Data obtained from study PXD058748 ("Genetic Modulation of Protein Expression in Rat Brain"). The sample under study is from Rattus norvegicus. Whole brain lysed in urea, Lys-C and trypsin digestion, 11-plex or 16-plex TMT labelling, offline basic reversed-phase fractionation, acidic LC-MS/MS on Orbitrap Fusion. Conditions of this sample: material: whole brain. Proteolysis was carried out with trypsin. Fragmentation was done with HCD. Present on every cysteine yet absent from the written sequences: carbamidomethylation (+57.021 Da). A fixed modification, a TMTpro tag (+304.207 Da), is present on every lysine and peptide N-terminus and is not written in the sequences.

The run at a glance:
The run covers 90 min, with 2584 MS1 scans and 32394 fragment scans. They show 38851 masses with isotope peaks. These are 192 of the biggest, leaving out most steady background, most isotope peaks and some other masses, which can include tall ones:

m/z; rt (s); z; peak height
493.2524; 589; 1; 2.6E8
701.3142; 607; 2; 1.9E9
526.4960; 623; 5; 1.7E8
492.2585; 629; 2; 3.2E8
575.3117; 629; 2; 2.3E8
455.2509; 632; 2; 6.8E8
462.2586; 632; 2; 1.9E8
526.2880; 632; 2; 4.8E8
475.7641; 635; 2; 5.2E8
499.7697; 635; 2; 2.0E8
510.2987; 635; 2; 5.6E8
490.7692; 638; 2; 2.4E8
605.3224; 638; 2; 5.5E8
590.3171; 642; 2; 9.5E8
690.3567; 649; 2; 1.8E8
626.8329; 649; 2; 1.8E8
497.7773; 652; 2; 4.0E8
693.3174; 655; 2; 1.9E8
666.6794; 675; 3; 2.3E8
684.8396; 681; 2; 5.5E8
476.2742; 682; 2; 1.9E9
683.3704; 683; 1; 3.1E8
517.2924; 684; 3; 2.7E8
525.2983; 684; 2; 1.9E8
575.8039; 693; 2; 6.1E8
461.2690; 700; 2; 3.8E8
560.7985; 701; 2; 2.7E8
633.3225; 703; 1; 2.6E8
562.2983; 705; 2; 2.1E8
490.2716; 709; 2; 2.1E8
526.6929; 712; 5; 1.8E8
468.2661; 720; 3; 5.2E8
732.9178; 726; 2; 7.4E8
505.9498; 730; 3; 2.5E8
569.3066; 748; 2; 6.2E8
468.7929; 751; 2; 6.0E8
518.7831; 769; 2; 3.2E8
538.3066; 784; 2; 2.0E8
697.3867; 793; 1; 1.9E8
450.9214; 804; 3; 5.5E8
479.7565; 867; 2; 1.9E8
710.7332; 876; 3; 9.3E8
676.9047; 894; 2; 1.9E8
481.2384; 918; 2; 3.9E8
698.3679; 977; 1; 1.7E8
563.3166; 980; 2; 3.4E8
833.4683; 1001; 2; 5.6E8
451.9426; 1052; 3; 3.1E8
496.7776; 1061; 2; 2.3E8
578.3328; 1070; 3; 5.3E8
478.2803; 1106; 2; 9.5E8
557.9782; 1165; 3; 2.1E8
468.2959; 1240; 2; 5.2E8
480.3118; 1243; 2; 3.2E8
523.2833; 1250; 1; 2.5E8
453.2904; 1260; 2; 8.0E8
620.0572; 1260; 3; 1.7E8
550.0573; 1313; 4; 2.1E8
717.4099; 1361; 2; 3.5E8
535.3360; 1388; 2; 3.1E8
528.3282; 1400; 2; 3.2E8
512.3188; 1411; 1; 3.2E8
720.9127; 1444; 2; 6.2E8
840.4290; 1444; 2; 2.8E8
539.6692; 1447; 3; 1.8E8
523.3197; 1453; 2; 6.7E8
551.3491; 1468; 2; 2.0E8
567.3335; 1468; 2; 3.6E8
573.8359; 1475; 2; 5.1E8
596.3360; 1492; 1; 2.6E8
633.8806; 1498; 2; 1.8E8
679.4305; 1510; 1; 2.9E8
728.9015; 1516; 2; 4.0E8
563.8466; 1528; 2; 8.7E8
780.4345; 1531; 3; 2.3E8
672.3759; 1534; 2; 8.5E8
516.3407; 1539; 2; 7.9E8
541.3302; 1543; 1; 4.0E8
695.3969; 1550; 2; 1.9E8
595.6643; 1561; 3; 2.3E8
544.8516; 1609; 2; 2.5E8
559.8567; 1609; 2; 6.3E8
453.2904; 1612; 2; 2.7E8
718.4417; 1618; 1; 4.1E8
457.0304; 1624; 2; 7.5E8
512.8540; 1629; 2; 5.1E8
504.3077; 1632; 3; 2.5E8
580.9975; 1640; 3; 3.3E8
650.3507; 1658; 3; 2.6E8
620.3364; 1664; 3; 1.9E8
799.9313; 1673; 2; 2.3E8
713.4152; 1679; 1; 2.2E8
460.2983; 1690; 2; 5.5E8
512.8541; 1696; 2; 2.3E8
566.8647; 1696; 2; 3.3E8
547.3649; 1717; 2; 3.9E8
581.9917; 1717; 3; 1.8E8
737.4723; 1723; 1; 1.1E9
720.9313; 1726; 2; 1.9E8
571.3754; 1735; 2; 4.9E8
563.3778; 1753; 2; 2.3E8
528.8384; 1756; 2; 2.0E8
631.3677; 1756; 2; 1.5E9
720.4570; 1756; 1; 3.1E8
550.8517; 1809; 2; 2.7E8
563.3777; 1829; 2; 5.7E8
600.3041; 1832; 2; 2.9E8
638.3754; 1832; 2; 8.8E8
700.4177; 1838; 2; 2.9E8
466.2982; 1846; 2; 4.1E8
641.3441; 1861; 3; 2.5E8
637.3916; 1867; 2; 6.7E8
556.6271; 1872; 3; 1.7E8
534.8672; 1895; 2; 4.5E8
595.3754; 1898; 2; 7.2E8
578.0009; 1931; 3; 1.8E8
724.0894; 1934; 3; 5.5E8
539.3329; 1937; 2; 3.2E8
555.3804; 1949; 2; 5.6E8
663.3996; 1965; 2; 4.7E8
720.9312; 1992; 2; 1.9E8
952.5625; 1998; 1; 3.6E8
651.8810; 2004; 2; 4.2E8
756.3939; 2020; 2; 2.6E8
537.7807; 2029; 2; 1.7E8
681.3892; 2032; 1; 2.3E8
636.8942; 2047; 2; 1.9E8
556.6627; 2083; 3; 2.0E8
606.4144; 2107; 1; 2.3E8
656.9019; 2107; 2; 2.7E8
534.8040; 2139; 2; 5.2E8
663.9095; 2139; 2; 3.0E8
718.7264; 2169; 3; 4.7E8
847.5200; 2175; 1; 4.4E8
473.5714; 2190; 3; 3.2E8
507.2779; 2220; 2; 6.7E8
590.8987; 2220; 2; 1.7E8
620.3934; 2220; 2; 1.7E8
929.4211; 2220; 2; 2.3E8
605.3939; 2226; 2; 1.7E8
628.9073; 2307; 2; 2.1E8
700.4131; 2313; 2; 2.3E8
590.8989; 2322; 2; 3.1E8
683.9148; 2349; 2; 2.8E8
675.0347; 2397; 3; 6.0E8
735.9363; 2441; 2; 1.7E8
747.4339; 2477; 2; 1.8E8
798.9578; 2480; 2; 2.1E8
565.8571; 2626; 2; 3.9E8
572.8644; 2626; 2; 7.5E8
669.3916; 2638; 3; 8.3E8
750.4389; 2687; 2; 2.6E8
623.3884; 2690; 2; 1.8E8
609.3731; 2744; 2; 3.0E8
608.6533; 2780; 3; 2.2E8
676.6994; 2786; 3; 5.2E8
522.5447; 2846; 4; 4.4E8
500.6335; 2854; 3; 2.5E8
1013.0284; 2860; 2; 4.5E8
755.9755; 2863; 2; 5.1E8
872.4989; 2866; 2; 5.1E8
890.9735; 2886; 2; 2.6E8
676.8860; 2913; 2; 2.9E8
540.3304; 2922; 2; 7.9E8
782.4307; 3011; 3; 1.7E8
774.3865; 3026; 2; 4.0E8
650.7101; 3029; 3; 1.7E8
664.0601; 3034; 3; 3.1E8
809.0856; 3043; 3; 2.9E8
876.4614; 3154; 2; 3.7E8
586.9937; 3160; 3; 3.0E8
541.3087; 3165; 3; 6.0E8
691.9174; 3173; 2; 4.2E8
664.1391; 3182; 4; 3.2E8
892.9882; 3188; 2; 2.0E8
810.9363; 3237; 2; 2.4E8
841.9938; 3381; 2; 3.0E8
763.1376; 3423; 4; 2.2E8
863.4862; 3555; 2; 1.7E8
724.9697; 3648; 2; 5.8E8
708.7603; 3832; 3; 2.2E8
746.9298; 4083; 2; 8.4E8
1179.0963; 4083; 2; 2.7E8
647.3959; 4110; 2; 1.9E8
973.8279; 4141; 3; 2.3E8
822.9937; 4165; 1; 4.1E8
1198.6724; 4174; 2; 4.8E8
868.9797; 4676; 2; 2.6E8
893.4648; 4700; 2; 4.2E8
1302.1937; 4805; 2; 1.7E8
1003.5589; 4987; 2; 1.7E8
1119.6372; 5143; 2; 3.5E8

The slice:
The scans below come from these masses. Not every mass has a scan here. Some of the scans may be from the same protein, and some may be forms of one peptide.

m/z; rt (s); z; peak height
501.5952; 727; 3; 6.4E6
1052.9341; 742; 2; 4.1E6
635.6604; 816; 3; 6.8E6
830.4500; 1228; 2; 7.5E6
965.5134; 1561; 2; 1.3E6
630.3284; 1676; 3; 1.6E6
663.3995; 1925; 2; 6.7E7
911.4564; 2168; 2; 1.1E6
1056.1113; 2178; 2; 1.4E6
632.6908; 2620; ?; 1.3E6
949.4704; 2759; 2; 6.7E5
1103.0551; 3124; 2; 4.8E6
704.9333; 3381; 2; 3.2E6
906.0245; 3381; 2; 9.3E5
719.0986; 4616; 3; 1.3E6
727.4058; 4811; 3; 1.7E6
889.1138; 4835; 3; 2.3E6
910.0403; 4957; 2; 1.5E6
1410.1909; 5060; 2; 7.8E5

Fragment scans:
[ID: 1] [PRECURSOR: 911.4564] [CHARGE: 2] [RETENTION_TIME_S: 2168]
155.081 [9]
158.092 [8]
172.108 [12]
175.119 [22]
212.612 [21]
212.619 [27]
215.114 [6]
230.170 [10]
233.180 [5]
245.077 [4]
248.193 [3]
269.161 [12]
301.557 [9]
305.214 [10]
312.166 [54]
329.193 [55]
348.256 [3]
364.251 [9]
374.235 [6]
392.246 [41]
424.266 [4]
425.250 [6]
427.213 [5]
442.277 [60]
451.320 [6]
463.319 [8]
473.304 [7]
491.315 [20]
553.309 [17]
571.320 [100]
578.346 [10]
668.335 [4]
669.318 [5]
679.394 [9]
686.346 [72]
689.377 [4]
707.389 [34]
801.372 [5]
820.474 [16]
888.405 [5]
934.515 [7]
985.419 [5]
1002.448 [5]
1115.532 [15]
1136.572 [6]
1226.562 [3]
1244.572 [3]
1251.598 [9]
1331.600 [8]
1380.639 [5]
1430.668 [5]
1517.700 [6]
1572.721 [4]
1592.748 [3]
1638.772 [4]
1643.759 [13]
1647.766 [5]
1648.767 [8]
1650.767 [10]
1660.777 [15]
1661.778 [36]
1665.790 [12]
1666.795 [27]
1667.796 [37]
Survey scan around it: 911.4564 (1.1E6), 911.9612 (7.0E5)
Likeliest peptide: SVSEINSDDELPGR 90%
Source protein: TATA element modulatory factor 1 (Tmf1, A0A0G2JZ48)
Marked peaks: 175.119 (y1); 329.193 (y3); 442.277 (y4); 571.320 (y5); 686.346 (y6); 801.372 (y7); 888.405 (y8); 1002.448 (y9); 1115.532 (y10); 1244.572 (y11); 1331.600 (y12); 1430.668 (y13); 392.246 (b1); 491.315 (b2); 578.346 (b3); 707.389 (b4); 820.474 (b5); 934.515 (b6); 1136.572 (b8); 1251.598 (b9); 1380.639 (b10); 158.092 (y1-NH3); 215.114 (y2-NH3); 312.166 (y3-NH3); 424.266 (y4-H2O); 425.250 (y4-NH3); 553.309 (y5-H2O); 668.335 (y6-H2O); 669.318 (y6-NH3); 985.419 (y9-NH3); 1226.562 (y11-H2O); 473.304 (b2-H2O); 689.377 (b4-H2O); 364.251 (a1); 463.319 (a2); 679.394 (a4); 155.081 (PG internal); 245.077 (DE internal); 305.214 (intact tag)

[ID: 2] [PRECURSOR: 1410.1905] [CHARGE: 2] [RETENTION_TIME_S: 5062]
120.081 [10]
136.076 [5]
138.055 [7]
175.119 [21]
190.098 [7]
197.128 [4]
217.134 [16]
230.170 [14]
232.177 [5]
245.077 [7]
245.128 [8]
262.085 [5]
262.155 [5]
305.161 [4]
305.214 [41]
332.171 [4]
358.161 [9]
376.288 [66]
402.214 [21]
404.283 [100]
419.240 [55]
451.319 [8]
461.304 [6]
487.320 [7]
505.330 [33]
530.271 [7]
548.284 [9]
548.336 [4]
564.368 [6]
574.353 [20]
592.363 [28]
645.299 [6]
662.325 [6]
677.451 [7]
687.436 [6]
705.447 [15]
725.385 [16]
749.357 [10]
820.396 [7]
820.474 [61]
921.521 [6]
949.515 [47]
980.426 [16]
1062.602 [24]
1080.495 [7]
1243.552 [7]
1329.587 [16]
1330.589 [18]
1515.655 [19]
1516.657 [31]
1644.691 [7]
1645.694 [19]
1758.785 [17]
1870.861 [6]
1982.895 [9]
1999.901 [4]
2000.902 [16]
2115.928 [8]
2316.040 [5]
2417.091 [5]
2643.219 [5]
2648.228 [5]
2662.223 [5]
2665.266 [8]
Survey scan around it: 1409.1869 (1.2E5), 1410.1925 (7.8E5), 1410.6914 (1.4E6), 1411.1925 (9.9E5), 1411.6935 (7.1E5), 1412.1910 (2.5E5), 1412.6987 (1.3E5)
Likeliest peptide: VTSLDELLEGESYVCASNEPFR 99%
Source protein: Serine/threonine-protein kinase DCLK2 (Dclk2, Q5MPA9)
Marked peaks: 175.119 (y1); 419.240 (y3); 548.284 (y4); 662.325 (y5); 749.357 (y6); 820.396 (y7); 980.426 (y8); 1329.587 (y11); 1515.655 (y13); 1644.691 (y14); 1870.861 (y16); 1999.901 (y17); 404.283 (b1); 505.330 (b2); 592.363 (b3); 705.447 (b4); 820.474 (b5); 949.515 (b6); 1062.602 (b7); 305.161 (y2-NH3); 402.214 (y3-NH3); 530.271 (y4-H2O); 645.299 (y5-NH3); 1982.895 (y17-NH3); 487.320 (b2-H2O); 574.353 (b3-H2O); 687.436 (b4-H2O); 376.288 (a1); 564.368 (a3); 677.451 (a4); 921.521 (a6); 217.134 (PF-CO internal); 245.077 (DE internal); 245.128 (PF internal); 358.161 (LDE internal); 120.081 (imm. F); 136.076 (imm. Y); 305.214 (intact tag); 1330.589 (y11 M+1); 1516.657 (y13 M+1)

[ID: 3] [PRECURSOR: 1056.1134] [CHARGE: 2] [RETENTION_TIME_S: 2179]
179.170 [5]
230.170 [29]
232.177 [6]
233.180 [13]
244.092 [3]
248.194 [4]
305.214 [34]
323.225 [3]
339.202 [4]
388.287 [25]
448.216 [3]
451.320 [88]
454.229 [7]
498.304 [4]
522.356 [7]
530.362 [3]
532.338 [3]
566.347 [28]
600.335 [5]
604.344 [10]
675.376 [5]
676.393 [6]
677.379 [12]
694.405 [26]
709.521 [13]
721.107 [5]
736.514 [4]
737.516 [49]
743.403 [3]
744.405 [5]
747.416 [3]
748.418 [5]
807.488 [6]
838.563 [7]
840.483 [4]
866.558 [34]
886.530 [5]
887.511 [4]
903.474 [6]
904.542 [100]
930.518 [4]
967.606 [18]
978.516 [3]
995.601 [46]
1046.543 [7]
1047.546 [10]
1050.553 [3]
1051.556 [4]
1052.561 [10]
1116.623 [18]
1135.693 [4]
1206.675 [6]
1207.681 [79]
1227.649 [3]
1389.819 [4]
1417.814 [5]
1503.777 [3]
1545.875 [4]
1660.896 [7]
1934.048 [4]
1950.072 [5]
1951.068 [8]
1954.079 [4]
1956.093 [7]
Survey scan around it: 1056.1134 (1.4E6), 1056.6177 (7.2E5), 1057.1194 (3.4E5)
Likeliest peptide: KEEPDPLQDK 99%
Source protein: Protein FAM210A (Fam210a, Q5XIJ4)
Marked peaks: 451.320 (y1); 566.347 (y2); 694.405 (y3); 807.488 (y4); 904.542 (y5); 1116.623 (y7); 737.516 (b1); 866.558 (b2); 995.601 (b3); 1207.681 (b5); 604.344 (b5 2+); 1417.814 (b7); 1545.875 (b8); 1660.896 (b9); 676.393 (y3-H2O); 677.379 (y3-NH3); 886.530 (y5-H2O); 887.511 (y5-NH3); 1227.649 (y8-H2O); 709.521 (a1); 838.563 (a2); 967.606 (a3); 1389.819 (a7); 244.092 (QD internal); 339.202 (PLQ internal); 454.229 (DPLQ internal); 305.214 (intact tag)

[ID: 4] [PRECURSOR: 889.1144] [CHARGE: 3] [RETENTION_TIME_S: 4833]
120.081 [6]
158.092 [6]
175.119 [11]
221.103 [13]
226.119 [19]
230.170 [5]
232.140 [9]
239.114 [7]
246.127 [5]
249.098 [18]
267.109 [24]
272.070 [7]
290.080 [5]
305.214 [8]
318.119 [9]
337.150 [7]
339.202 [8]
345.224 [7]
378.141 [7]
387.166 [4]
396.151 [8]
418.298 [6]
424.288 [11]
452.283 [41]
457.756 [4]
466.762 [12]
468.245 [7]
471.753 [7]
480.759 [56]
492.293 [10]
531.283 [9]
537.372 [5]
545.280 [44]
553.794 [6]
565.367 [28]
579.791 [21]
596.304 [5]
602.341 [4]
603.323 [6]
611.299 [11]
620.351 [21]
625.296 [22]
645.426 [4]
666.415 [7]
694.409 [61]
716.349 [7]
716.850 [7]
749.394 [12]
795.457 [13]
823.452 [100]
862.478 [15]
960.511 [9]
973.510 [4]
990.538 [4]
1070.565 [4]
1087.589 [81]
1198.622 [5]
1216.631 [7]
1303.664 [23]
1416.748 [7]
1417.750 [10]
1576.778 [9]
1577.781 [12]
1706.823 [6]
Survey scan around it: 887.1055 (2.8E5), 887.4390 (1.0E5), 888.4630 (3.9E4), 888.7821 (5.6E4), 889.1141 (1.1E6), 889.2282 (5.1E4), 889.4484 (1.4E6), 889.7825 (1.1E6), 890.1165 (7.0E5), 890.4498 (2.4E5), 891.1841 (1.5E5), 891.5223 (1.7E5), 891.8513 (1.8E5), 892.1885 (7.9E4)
Likeliest peptide: FLEEHECLSEPQLEQFLGR 99%
Source protein: Potassium channel subfamily K member 1 (Kcnk1, Q9Z2T2)
Marked peaks: 175.119 (y1); 232.140 (y2); 345.224 (y3); 492.293 (y4); 620.351 (y5); 749.394 (y6); 862.478 (y7); 990.538 (y8); 1087.589 (y9); 1216.631 (y10); 1303.664 (y11); 1416.748 (y12); 1576.778 (y13); 452.283 (b1); 565.367 (b2); 694.409 (b3); 823.452 (b4); 960.511 (b5); 480.759 (b5 2+); 545.280 (b6 2+); 625.296 (b7 2+); 158.092 (y1-NH3); 603.323 (y5-NH3); 973.510 (y8-NH3); 1070.565 (y9-NH3); 1198.622 (y10-H2O); 471.753 (b5-H2O 2+); 716.349 (b9-H2O 2+); 424.288 (a1); 537.372 (a2); 666.415 (a3); 795.457 (a4); 226.119 (PQ internal); 239.114 (EH-CO internal); 249.098 (EH-H2O internal); 267.109 (EH internal); 272.070 (EC-H2O internal); 290.080 (EC internal); 339.202 (PQL internal); 378.141 (EEH-H2O internal); 396.151 (EEH internal); 468.245 (EPQL internal); 596.304 (PQLEQ internal); 120.081 (imm. F); 305.214 (intact tag); 716.850 (b9-H2O 2+ M+1); 1417.750 (y12 M+1); 1577.781 (y13 M+1)

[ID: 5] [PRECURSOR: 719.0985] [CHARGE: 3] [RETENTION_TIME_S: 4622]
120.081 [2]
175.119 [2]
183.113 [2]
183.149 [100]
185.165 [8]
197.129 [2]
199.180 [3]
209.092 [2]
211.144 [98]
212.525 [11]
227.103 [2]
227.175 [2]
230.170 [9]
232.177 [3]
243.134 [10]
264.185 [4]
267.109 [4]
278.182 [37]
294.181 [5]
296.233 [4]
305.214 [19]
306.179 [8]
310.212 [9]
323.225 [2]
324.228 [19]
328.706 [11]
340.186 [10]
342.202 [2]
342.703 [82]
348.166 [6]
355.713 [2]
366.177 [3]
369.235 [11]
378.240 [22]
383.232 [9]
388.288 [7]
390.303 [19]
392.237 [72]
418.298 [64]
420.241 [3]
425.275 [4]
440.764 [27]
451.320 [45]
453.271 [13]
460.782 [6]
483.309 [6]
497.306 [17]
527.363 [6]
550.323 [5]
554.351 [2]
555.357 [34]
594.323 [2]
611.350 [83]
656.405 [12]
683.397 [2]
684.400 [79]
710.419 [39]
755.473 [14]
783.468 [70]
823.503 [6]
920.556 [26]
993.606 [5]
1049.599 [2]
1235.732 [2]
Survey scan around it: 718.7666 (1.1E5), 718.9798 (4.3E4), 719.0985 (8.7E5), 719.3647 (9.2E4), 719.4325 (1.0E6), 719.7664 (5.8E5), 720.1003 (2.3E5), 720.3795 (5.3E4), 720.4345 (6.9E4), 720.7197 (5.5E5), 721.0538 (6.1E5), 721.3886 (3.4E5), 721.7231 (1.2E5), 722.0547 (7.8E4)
Likeliest peptide: IHEVPLLEPLVCK 99%
Source protein: DM1 locus, WD repeat containing (Dmwd, F1M3D2)
Marked peaks: 451.320 (y1); 611.350 (y2); 306.179 (y2 2+); 710.419 (y3); 355.713 (y3 2+); 823.503 (y4); 920.556 (y5); 460.782 (y5 2+); 1049.599 (y6); 418.298 (b1); 555.357 (b2); 278.182 (b2 2+); 684.400 (b3); 342.703 (b3 2+); 783.468 (b4); 392.237 (b4 2+); 440.764 (b5 2+); 993.606 (b6); 497.306 (b6 2+); 1235.732 (b8); 594.323 (y2-NH3); 383.232 (b4-H2O 2+); 390.303 (a1); 527.363 (a2); 656.405 (a3); 755.473 (a4); 183.149 (PL-CO internal); 197.129 (VP internal); 199.180 (LL-CO internal); 209.092 (EP-H2O internal); 211.144 (PL internal); 227.103 (EP internal); 227.175 (LL internal); 243.134 (LE internal); 267.109 (HE internal); 310.212 (VPL internal); 324.228 (PLL internal); 340.186 (LEP internal); 348.166 (HEV-H2O internal); 366.177 (HEV internal); 453.271 (PLLE internal); 550.323 (PLLEP internal); 305.214 (intact tag)

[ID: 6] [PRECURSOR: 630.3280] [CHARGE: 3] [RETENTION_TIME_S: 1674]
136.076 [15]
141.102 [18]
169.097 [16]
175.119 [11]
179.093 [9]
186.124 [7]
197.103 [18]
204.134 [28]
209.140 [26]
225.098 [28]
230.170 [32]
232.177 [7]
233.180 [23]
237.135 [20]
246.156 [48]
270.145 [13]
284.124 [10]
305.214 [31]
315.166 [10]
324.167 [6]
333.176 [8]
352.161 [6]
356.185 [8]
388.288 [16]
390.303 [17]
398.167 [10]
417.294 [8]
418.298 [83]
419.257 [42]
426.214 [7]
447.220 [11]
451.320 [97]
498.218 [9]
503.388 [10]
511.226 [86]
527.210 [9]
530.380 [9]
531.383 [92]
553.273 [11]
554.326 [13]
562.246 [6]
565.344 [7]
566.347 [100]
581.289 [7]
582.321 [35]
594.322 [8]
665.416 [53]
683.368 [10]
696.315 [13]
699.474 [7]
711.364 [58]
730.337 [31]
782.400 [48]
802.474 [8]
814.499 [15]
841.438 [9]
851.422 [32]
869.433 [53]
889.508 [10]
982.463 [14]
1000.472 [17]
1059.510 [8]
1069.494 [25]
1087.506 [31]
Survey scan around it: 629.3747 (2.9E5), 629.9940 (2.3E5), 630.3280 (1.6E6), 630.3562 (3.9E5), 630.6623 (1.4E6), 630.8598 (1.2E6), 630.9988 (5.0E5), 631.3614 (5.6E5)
Likeliest peptide: NYEASMSHVDK 99%
Source protein: Inositol polyphosphate-5-phosphatase A (Inpp5a, D3ZZX1)
Marked peaks: 451.320 (y1); 566.347 (y2); 665.416 (y3); 802.474 (y4); 889.508 (y5); 419.257 (b1); 582.321 (b2); 711.364 (b3); 782.400 (b4); 869.433 (b5); 1000.472 (b6); 1087.506 (b7); 851.422 (b5-H2O); 982.463 (b6-H2O); 1069.494 (b7-H2O); 554.326 (a2); 683.368 (a3); 841.438 (a5); 1059.510 (a7); 197.103 (SH-CO internal); 209.140 (HV-CO internal); 225.098 (SH internal); 237.135 (HV internal); 324.167 (SHV internal); 352.161 (HVD internal); 136.076 (imm. Y); 305.214 (intact tag)

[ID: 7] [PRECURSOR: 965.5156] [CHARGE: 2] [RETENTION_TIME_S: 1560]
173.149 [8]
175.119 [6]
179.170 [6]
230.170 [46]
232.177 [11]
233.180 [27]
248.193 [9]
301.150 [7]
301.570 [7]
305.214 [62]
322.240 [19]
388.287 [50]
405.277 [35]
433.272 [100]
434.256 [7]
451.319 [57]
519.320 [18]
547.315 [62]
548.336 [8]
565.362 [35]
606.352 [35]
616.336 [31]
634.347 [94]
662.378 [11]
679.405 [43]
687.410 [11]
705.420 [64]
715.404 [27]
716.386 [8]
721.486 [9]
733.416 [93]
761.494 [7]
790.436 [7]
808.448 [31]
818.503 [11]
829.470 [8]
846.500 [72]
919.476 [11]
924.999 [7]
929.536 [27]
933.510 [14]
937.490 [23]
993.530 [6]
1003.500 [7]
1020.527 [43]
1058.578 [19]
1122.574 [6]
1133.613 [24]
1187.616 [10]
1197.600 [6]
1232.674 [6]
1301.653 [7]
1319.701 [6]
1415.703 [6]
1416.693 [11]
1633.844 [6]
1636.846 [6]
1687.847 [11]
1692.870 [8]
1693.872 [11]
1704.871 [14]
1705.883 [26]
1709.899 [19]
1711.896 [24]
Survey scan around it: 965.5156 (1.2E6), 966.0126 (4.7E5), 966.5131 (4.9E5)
Likeliest peptide: QNSVLM[+15.9949]EENNK 99%
Source protein: Huntingtin-associated protein 1 (Hap1, P54256)
Marked peaks: 451.319 (y1); 565.362 (y2); 679.405 (y3); 808.448 (y4); 937.490 (y5); 1197.600 (y7); 433.272 (b1); 547.315 (b2); 634.347 (b3); 733.416 (b4); 846.500 (b5); 993.530 (b6); 1122.574 (b7); 548.336 (y2-NH3); 662.378 (y3-NH3); 790.436 (y4-H2O); 919.476 (y5-H2O); 1020.527 (y6-CH4SO); 1133.613 (y7-CH4SO); 1232.674 (y8-CH4SO); 616.336 (b3-H2O); 715.404 (b4-H2O); 716.386 (b4-NH3); 829.470 (b5-NH3); 929.536 (b6-CH4SO); 1058.578 (b7-CH4SO); 1187.616 (b8-CH4SO); 1415.703 (b10-CH4SO); 405.277 (a1); 519.320 (a2); 606.352 (a3); 705.420 (a4); 818.503 (a5); 933.510 (p-CH4SO 2+); 301.150 (NSV internal); 305.214 (intact tag)

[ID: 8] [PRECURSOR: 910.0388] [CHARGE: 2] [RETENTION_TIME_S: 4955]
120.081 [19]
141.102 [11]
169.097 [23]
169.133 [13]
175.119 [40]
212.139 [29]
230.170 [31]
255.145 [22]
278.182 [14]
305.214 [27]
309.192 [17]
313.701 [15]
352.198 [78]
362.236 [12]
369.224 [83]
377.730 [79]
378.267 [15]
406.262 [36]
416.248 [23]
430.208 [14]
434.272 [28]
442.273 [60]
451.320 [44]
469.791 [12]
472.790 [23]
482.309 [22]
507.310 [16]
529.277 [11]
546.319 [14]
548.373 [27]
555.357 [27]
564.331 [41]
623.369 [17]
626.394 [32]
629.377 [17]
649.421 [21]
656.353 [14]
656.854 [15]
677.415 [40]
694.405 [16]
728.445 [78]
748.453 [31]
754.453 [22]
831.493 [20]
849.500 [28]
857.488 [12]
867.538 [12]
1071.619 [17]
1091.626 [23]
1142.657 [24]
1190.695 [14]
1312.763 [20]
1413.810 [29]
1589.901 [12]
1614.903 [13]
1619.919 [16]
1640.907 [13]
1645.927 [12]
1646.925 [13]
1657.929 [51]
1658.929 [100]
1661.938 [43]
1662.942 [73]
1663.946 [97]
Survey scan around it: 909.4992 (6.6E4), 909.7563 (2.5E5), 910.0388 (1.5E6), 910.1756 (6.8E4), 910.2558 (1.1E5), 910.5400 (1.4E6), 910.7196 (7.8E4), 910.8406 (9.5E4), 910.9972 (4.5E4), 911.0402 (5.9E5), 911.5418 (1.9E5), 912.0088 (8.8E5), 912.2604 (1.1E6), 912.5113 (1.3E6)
Likeliest peptide: TTGIATIEVFLPPR 99%
Source protein: Negative regulator of ubiquitin-like proteins 1 (Nub1, A0ABK0LZ87)
Marked peaks: 175.119 (y1); 369.224 (y3); 482.309 (y4); 629.377 (y5); 728.445 (y6); 857.488 (y7); 1071.619 (y9); 1142.657 (y10); 1312.763 (y12); 1413.810 (y13); 406.262 (b1); 507.310 (b2); 564.331 (b3); 677.415 (b4); 748.453 (b5); 849.500 (b6); 1091.626 (b8); 1190.695 (b9); 255.145 (y2-NH3); 352.198 (y3-NH3); 546.319 (b3-H2O); 831.493 (b6-H2O); 378.267 (a1); 649.421 (a4); 120.081 (imm. F); 305.214 (intact tag)

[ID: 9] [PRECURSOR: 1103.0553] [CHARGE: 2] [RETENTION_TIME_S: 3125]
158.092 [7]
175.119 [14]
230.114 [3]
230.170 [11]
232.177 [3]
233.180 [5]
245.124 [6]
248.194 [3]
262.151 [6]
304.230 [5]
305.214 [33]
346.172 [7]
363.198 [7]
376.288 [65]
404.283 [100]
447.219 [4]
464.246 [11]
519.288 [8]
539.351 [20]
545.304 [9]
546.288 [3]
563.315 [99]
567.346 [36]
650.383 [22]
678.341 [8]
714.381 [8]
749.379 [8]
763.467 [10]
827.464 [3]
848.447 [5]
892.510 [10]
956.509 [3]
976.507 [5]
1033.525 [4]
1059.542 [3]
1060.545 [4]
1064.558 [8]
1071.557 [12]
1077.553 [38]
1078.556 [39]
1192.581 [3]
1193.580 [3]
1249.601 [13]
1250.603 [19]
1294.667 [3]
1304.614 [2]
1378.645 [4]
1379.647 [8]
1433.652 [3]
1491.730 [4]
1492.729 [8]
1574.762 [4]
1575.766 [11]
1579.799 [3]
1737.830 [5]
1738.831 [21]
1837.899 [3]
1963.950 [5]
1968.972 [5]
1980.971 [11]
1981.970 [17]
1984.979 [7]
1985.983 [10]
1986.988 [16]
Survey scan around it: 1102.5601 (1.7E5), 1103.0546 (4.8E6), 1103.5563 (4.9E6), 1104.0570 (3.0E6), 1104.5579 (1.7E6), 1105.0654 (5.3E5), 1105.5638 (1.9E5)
Likeliest peptide: VYM[+15.9949]LEGDTQVADVTTSR 99%
Source protein: Fatty acid synthase (Fasn, P12785)
Marked peaks: 175.119 (y1); 262.151 (y2); 363.198 (y3); 464.246 (y4); 563.315 (y5); 678.341 (y6); 749.379 (y7); 848.447 (y8); 976.507 (y9); 1077.553 (y10); 1192.581 (y11); 1249.601 (y12); 1378.645 (y13); 1491.730 (y14); 404.283 (b1); 567.346 (b2); 714.381 (b3); 827.464 (b4); 956.509 (b5); 158.092 (y1-NH3); 245.124 (y2-NH3); 346.172 (y3-NH3); 447.219 (y4-NH3); 545.304 (y5-H2O); 546.288 (y5-NH3); 1059.542 (y10-H2O); 1574.762 (y15-CH4SO); 1737.830 (y16-CH4SO); 650.383 (b3-CH4SO); 763.467 (b4-CH4SO); 892.510 (b5-CH4SO); 1064.558 (b7-CH4SO); 376.288 (a1); 539.351 (a2); 230.114 (TQ internal); 305.214 (intact tag); 1078.556 (y10 M+1); 1193.580 (y11 M+1); 1250.603 (y12 M+1)

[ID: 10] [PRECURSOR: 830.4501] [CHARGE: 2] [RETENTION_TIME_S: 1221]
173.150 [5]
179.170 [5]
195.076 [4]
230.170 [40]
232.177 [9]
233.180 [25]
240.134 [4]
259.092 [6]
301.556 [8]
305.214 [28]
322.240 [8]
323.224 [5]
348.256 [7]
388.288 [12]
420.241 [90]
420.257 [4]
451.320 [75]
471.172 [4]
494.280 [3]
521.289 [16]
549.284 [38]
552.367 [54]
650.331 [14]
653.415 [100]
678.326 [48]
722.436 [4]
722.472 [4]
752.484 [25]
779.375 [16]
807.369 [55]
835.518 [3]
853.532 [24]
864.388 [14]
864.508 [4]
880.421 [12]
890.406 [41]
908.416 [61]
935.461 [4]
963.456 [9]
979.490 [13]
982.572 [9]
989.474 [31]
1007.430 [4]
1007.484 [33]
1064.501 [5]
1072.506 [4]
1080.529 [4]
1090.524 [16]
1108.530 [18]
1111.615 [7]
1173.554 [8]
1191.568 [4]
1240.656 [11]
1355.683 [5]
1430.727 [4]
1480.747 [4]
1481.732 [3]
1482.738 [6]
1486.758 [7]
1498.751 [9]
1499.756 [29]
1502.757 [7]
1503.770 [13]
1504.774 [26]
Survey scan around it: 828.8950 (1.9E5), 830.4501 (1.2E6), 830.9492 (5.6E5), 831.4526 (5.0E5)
Likeliest peptide: DEEETVTTK 99%
Source protein: Clathrin interactor 1 (Clint1, A0A0G2JW94)
Marked peaks: 451.320 (y1); 552.367 (y2); 653.415 (y3); 752.484 (y4); 853.532 (y5); 982.572 (y6); 1111.615 (y7); 1240.656 (y8); 420.241 (b1); 549.284 (b2); 678.326 (b3); 807.369 (b4); 908.416 (b5); 1007.484 (b6); 1108.530 (b7); 835.518 (y5-H2O); 890.406 (b5-H2O); 989.474 (b6-H2O); 1090.524 (b7-H2O); 1191.568 (b8-H2O); 521.289 (a2); 650.331 (a3); 779.375 (a4); 880.421 (a5); 979.490 (a6); 259.092 (EE internal); 305.214 (intact tag)

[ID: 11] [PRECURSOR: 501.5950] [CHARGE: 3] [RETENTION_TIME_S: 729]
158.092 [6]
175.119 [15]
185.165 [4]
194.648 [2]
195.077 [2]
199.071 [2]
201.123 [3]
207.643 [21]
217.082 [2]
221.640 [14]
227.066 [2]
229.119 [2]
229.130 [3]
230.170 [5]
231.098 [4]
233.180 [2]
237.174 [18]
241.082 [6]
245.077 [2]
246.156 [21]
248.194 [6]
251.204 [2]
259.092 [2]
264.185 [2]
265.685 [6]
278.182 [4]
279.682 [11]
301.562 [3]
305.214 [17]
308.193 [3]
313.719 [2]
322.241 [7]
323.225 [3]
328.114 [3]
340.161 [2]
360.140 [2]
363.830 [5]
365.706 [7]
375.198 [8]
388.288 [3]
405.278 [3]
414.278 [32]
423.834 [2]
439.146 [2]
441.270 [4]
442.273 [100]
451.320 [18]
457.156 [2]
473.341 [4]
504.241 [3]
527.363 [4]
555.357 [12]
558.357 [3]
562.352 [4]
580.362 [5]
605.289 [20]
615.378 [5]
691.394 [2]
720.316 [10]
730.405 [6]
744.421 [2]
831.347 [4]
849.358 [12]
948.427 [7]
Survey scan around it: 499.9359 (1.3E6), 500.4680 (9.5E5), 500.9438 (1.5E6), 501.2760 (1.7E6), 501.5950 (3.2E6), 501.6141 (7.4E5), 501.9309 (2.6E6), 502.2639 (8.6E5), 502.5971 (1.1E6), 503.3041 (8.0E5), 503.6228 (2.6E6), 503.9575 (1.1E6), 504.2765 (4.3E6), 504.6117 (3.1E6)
Likeliest peptide: HIVEDTEEAR 99%
Source protein: Methionine synthase (Mtr, Q9Z2Q4)
Marked peaks: 175.119 (y1); 246.156 (y2); 375.198 (y3); 504.241 (y4); 605.289 (y5); 720.316 (y6); 849.358 (y7); 948.427 (y8); 442.273 (b1); 221.640 (b1 2+); 555.357 (b2); 278.182 (b2 2+); 158.092 (y1-NH3); 229.130 (y2-NH3); 831.347 (y7-H2O); 414.278 (a1); 527.363 (a2); 199.071 (DT-H2O internal); 201.123 (VE-CO internal); 217.082 (DT internal); 227.066 (ED-H2O internal); 229.119 (VE internal); 231.098 (TE internal); 241.082 (EE-H2O internal); 245.077 (ED internal); 259.092 (EE internal); 360.140 (TEE internal); 305.214 (intact tag)

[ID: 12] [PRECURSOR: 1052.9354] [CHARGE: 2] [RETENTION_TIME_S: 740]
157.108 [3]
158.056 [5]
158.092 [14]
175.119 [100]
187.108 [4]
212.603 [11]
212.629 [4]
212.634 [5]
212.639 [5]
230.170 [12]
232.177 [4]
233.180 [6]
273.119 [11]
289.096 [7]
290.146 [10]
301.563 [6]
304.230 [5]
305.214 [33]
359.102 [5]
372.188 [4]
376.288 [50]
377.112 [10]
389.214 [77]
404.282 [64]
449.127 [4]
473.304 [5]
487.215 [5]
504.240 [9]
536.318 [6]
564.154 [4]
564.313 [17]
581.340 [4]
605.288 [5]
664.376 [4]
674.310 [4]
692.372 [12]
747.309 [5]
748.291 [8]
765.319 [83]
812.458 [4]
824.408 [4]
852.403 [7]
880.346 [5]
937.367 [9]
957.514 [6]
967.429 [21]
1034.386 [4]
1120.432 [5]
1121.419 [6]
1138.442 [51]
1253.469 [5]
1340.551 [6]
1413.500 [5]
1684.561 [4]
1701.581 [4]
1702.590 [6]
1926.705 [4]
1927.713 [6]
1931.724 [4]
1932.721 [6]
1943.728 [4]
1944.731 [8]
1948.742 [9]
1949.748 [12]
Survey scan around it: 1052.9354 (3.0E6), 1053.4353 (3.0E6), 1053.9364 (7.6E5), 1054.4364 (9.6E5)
Likeliest peptide: VCQCDSNGDCTDVDR 99%
Source protein: Cadherin-2 (Cdh2, Q9Z1Y3)
Marked peaks: 175.119 (y1); 290.146 (y2); 389.214 (y3); 504.240 (y4); 605.288 (y5); 765.319 (y6); 880.346 (y7); 937.367 (y8); 1138.442 (y10); 1253.469 (y11); 1413.500 (y12); 1701.581 (y14); 404.282 (b1); 564.313 (b2); 692.372 (b3); 852.403 (b4); 967.429 (b5); 1340.551 (b9); 157.108 (y1-H2O); 158.092 (y1-NH3); 273.119 (y2-NH3); 372.188 (y3-NH3); 487.215 (y4-NH3); 747.309 (y6-H2O); 748.291 (y6-NH3); 1034.386 (y9-NH3); 1120.432 (y10-H2O); 1121.419 (y10-NH3); 1684.561 (y14-NH3); 376.288 (a1); 536.318 (a2); 664.376 (a3); 824.408 (a4); 289.096 (CQ internal); 359.102 (DCT-H2O internal); 377.112 (DCT internal); 449.127 (CQC internal); 564.154 (CQCD internal); 305.214 (intact tag); 1702.590 (y14 M+1)

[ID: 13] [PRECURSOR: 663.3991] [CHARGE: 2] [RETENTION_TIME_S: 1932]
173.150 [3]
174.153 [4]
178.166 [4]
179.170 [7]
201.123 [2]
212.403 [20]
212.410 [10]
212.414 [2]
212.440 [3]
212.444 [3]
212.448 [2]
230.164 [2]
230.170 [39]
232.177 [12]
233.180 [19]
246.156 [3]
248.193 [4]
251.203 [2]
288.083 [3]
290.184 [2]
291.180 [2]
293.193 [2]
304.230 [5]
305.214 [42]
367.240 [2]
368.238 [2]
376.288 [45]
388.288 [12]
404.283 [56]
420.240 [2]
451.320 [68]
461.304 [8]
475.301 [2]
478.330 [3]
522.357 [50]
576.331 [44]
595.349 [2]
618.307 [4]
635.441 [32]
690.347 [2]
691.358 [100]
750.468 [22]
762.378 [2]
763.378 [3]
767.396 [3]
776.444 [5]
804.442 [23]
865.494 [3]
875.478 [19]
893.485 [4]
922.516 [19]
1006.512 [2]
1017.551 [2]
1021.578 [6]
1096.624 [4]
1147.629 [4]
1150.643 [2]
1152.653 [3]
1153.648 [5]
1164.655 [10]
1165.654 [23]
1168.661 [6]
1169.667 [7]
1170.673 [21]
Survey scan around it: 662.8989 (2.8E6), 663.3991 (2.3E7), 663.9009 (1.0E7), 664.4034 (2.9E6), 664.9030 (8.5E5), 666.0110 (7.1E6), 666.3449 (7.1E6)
Likeliest peptide: VGDDIAK 99%
Source protein: Large ribosomal subunit protein uL11 (Rpl12, P23358)
Marked peaks: 451.320 (y1); 522.357 (y2); 635.441 (y3); 750.468 (y4); 865.494 (y5); 922.516 (y6); 404.283 (b1); 461.304 (b2); 576.331 (b3); 691.358 (b4); 804.442 (b5); 875.478 (b6); 376.288 (a1); 776.444 (a5); 288.083 (GDD internal); 305.214 (intact tag)

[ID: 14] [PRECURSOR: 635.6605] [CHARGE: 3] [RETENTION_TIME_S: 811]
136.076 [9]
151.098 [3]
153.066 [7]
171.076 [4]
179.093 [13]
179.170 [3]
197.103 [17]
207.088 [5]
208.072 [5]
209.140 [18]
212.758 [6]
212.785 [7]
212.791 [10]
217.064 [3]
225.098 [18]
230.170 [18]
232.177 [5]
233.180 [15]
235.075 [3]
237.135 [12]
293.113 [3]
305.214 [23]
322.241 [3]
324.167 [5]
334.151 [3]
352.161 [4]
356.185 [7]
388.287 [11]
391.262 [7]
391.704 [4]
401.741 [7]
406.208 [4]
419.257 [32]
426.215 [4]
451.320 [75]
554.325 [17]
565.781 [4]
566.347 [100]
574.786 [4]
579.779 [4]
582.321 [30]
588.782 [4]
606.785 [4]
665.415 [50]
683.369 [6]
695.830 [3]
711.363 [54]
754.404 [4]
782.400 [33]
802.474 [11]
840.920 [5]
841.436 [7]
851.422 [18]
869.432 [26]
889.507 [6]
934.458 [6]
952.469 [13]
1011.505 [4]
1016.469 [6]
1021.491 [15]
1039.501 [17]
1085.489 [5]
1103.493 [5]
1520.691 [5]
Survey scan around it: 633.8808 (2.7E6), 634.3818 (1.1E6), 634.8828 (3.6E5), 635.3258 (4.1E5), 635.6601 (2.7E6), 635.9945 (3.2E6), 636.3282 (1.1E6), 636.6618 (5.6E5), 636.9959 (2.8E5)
Against scan 6, the neutral mass is about 16.00 Da heavier. Shared peaks include scan 6's b3, b4, b5, y1, y2, y3, y4 and y5. Moved by the same mass: that scan's b6 to 1016.469, b7 to 1103.493.
Likeliest peptide: NYEASM[+15.9949]SHVDK 99%
Source protein: Inositol polyphosphate-5-phosphatase A (Inpp5a, D3ZZX1)
Marked peaks: 451.320 (y1); 566.347 (y2); 665.415 (y3); 802.474 (y4); 401.741 (y4 2+); 889.507 (y5); 419.257 (b1); 582.321 (b2); 711.363 (b3); 782.400 (b4); 869.432 (b5); 1016.469 (b6); 1103.493 (b7); 851.422 (b5-H2O); 952.469 (b6-CH4SO); 1039.501 (b7-CH4SO); 1085.489 (b7-H2O); 391.262 (a1); 554.325 (a2); 683.369 (a3); 754.404 (a4); 841.436 (a5); 197.103 (SH-CO internal); 207.088 (SH-H2O internal); 209.140 (HV-CO internal); 217.064 (SM[+15.9949]-H2O internal); 225.098 (SH internal); 235.075 (SM[+15.9949] internal); 237.135 (HV internal); 293.113 (YE internal); 324.167 (SHV internal); 352.161 (HVD internal); 136.076 (imm. Y); 305.214 (intact tag)

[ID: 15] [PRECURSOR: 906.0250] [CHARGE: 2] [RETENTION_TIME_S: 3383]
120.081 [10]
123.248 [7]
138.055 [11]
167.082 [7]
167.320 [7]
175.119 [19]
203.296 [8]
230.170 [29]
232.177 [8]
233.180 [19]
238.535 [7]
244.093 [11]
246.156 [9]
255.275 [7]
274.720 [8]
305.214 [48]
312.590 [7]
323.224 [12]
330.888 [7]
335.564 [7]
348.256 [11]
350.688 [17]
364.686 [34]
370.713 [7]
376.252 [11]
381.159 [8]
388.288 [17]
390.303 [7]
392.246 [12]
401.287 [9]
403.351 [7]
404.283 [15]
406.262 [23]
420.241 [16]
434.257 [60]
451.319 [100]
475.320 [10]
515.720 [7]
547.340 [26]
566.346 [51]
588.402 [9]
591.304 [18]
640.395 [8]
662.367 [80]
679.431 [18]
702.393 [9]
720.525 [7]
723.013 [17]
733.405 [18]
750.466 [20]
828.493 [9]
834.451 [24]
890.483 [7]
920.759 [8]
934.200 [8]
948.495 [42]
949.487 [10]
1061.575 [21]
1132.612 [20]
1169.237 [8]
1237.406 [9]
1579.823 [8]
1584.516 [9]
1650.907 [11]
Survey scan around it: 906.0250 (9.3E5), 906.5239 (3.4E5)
Likeliest peptide: ELDATNIAIDK 99%
Source protein: Ephrin type-A receptor 3 (Epha3, O08680)
Marked peaks: 451.319 (y1); 566.346 (y2); 679.431 (y3); 750.466 (y4); 434.257 (b1); 547.340 (b2); 662.367 (b3); 733.405 (b4); 834.451 (b5); 948.495 (b6); 1061.575 (b7); 1132.612 (b8); 406.262 (a1); 305.214 (intact tag)

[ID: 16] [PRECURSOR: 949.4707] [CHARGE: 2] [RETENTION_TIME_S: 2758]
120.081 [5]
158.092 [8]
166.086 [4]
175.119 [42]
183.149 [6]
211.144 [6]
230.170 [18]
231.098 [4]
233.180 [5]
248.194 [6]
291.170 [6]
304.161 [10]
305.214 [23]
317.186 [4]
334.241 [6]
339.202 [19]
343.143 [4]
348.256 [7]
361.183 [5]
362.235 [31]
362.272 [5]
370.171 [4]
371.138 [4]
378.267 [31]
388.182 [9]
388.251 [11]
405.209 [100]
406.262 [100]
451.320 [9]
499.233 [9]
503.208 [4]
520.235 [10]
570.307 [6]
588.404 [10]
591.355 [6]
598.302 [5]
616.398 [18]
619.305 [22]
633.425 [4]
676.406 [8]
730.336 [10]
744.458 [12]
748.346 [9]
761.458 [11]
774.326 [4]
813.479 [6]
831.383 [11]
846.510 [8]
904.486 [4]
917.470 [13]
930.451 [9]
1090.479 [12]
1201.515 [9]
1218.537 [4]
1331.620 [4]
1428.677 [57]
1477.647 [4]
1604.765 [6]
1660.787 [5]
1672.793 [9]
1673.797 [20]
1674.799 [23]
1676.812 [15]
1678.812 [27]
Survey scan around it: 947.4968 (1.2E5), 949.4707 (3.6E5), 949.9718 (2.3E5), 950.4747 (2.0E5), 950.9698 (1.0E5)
Likeliest peptide: TPLQCVM[+15.9949]EVDTER 99%
Source protein: ATP binding cassette subfamily F member 2 (Abcf2, A0A096MIV5)
Marked peaks: 175.119 (y1); 304.161 (y2); 405.209 (y3); 520.235 (y4); 619.305 (y5); 748.346 (y6); 406.262 (b1); 616.398 (b3); 744.458 (b4); 904.486 (b5); 158.092 (y1-NH3); 388.182 (y3-NH3); 503.208 (y4-NH3); 730.336 (y6-H2O); 831.383 (y7-CH4SO); 930.451 (y8-CH4SO); 1090.479 (y9-CH4SO); 1218.537 (y10-CH4SO); 1331.620 (y11-CH4SO); 1428.677 (y12-CH4SO); 378.267 (a1); 588.404 (a3); 917.470 (p-CH4SO 2+); 183.149 (PL-CO internal); 211.144 (PL internal); 231.098 (TE internal); 339.202 (PLQ internal); 499.233 (PLQC internal); 598.302 (PLQCV internal); 305.214 (intact tag)

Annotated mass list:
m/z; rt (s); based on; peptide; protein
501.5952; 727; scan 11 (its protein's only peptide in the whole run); HIVEDTEEAR; Mtr (rests on one peptide)
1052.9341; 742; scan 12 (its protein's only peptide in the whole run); VCQCDSNGDCTDVDR; Cdh2 (rests on one peptide)
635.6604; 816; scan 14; NYEASM[+15.9949]SHVDK; Inpp5a
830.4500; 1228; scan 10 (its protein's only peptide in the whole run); DEEETVTTK; Clint1 (rests on one peptide)
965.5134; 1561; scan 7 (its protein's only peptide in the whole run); QNSVLM[+15.9949]EENNK; Hap1 (rests on one peptide)
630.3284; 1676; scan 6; NYEASMSHVDK; Inpp5a
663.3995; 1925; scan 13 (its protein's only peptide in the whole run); VGDDIAK; Rpl12 (rests on one peptide)
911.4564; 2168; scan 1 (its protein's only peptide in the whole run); SVSEINSDDELPGR; Tmf1 (rests on one peptide)
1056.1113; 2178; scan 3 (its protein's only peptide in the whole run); KEEPDPLQDK; Fam210a (rests on one peptide)
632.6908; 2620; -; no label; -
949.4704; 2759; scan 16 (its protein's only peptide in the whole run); TPLQCVM[+15.9949]EVDTER; Abcf2 (rests on one peptide)
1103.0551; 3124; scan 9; VYM[+15.9949]LEGDTQVADVTTSR; Fasn
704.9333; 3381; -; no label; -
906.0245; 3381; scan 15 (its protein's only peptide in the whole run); ELDATNIAIDK; Epha3 (rests on one peptide)
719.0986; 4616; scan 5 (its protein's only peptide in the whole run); IHEVPLLEPLVCK; Dmwd (rests on one peptide)
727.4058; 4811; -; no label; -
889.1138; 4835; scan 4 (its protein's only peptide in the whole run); FLEEHECLSEPQLEQFLGR; Kcnk1 (rests on one peptide)
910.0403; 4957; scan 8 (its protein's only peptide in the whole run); TTGIATIEVFLPPR; Nub1 (rests on one peptide)
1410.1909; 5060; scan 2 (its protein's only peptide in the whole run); VTSLDELLEGESYVCASNEPFR; Dclk2 (rests on one peptide)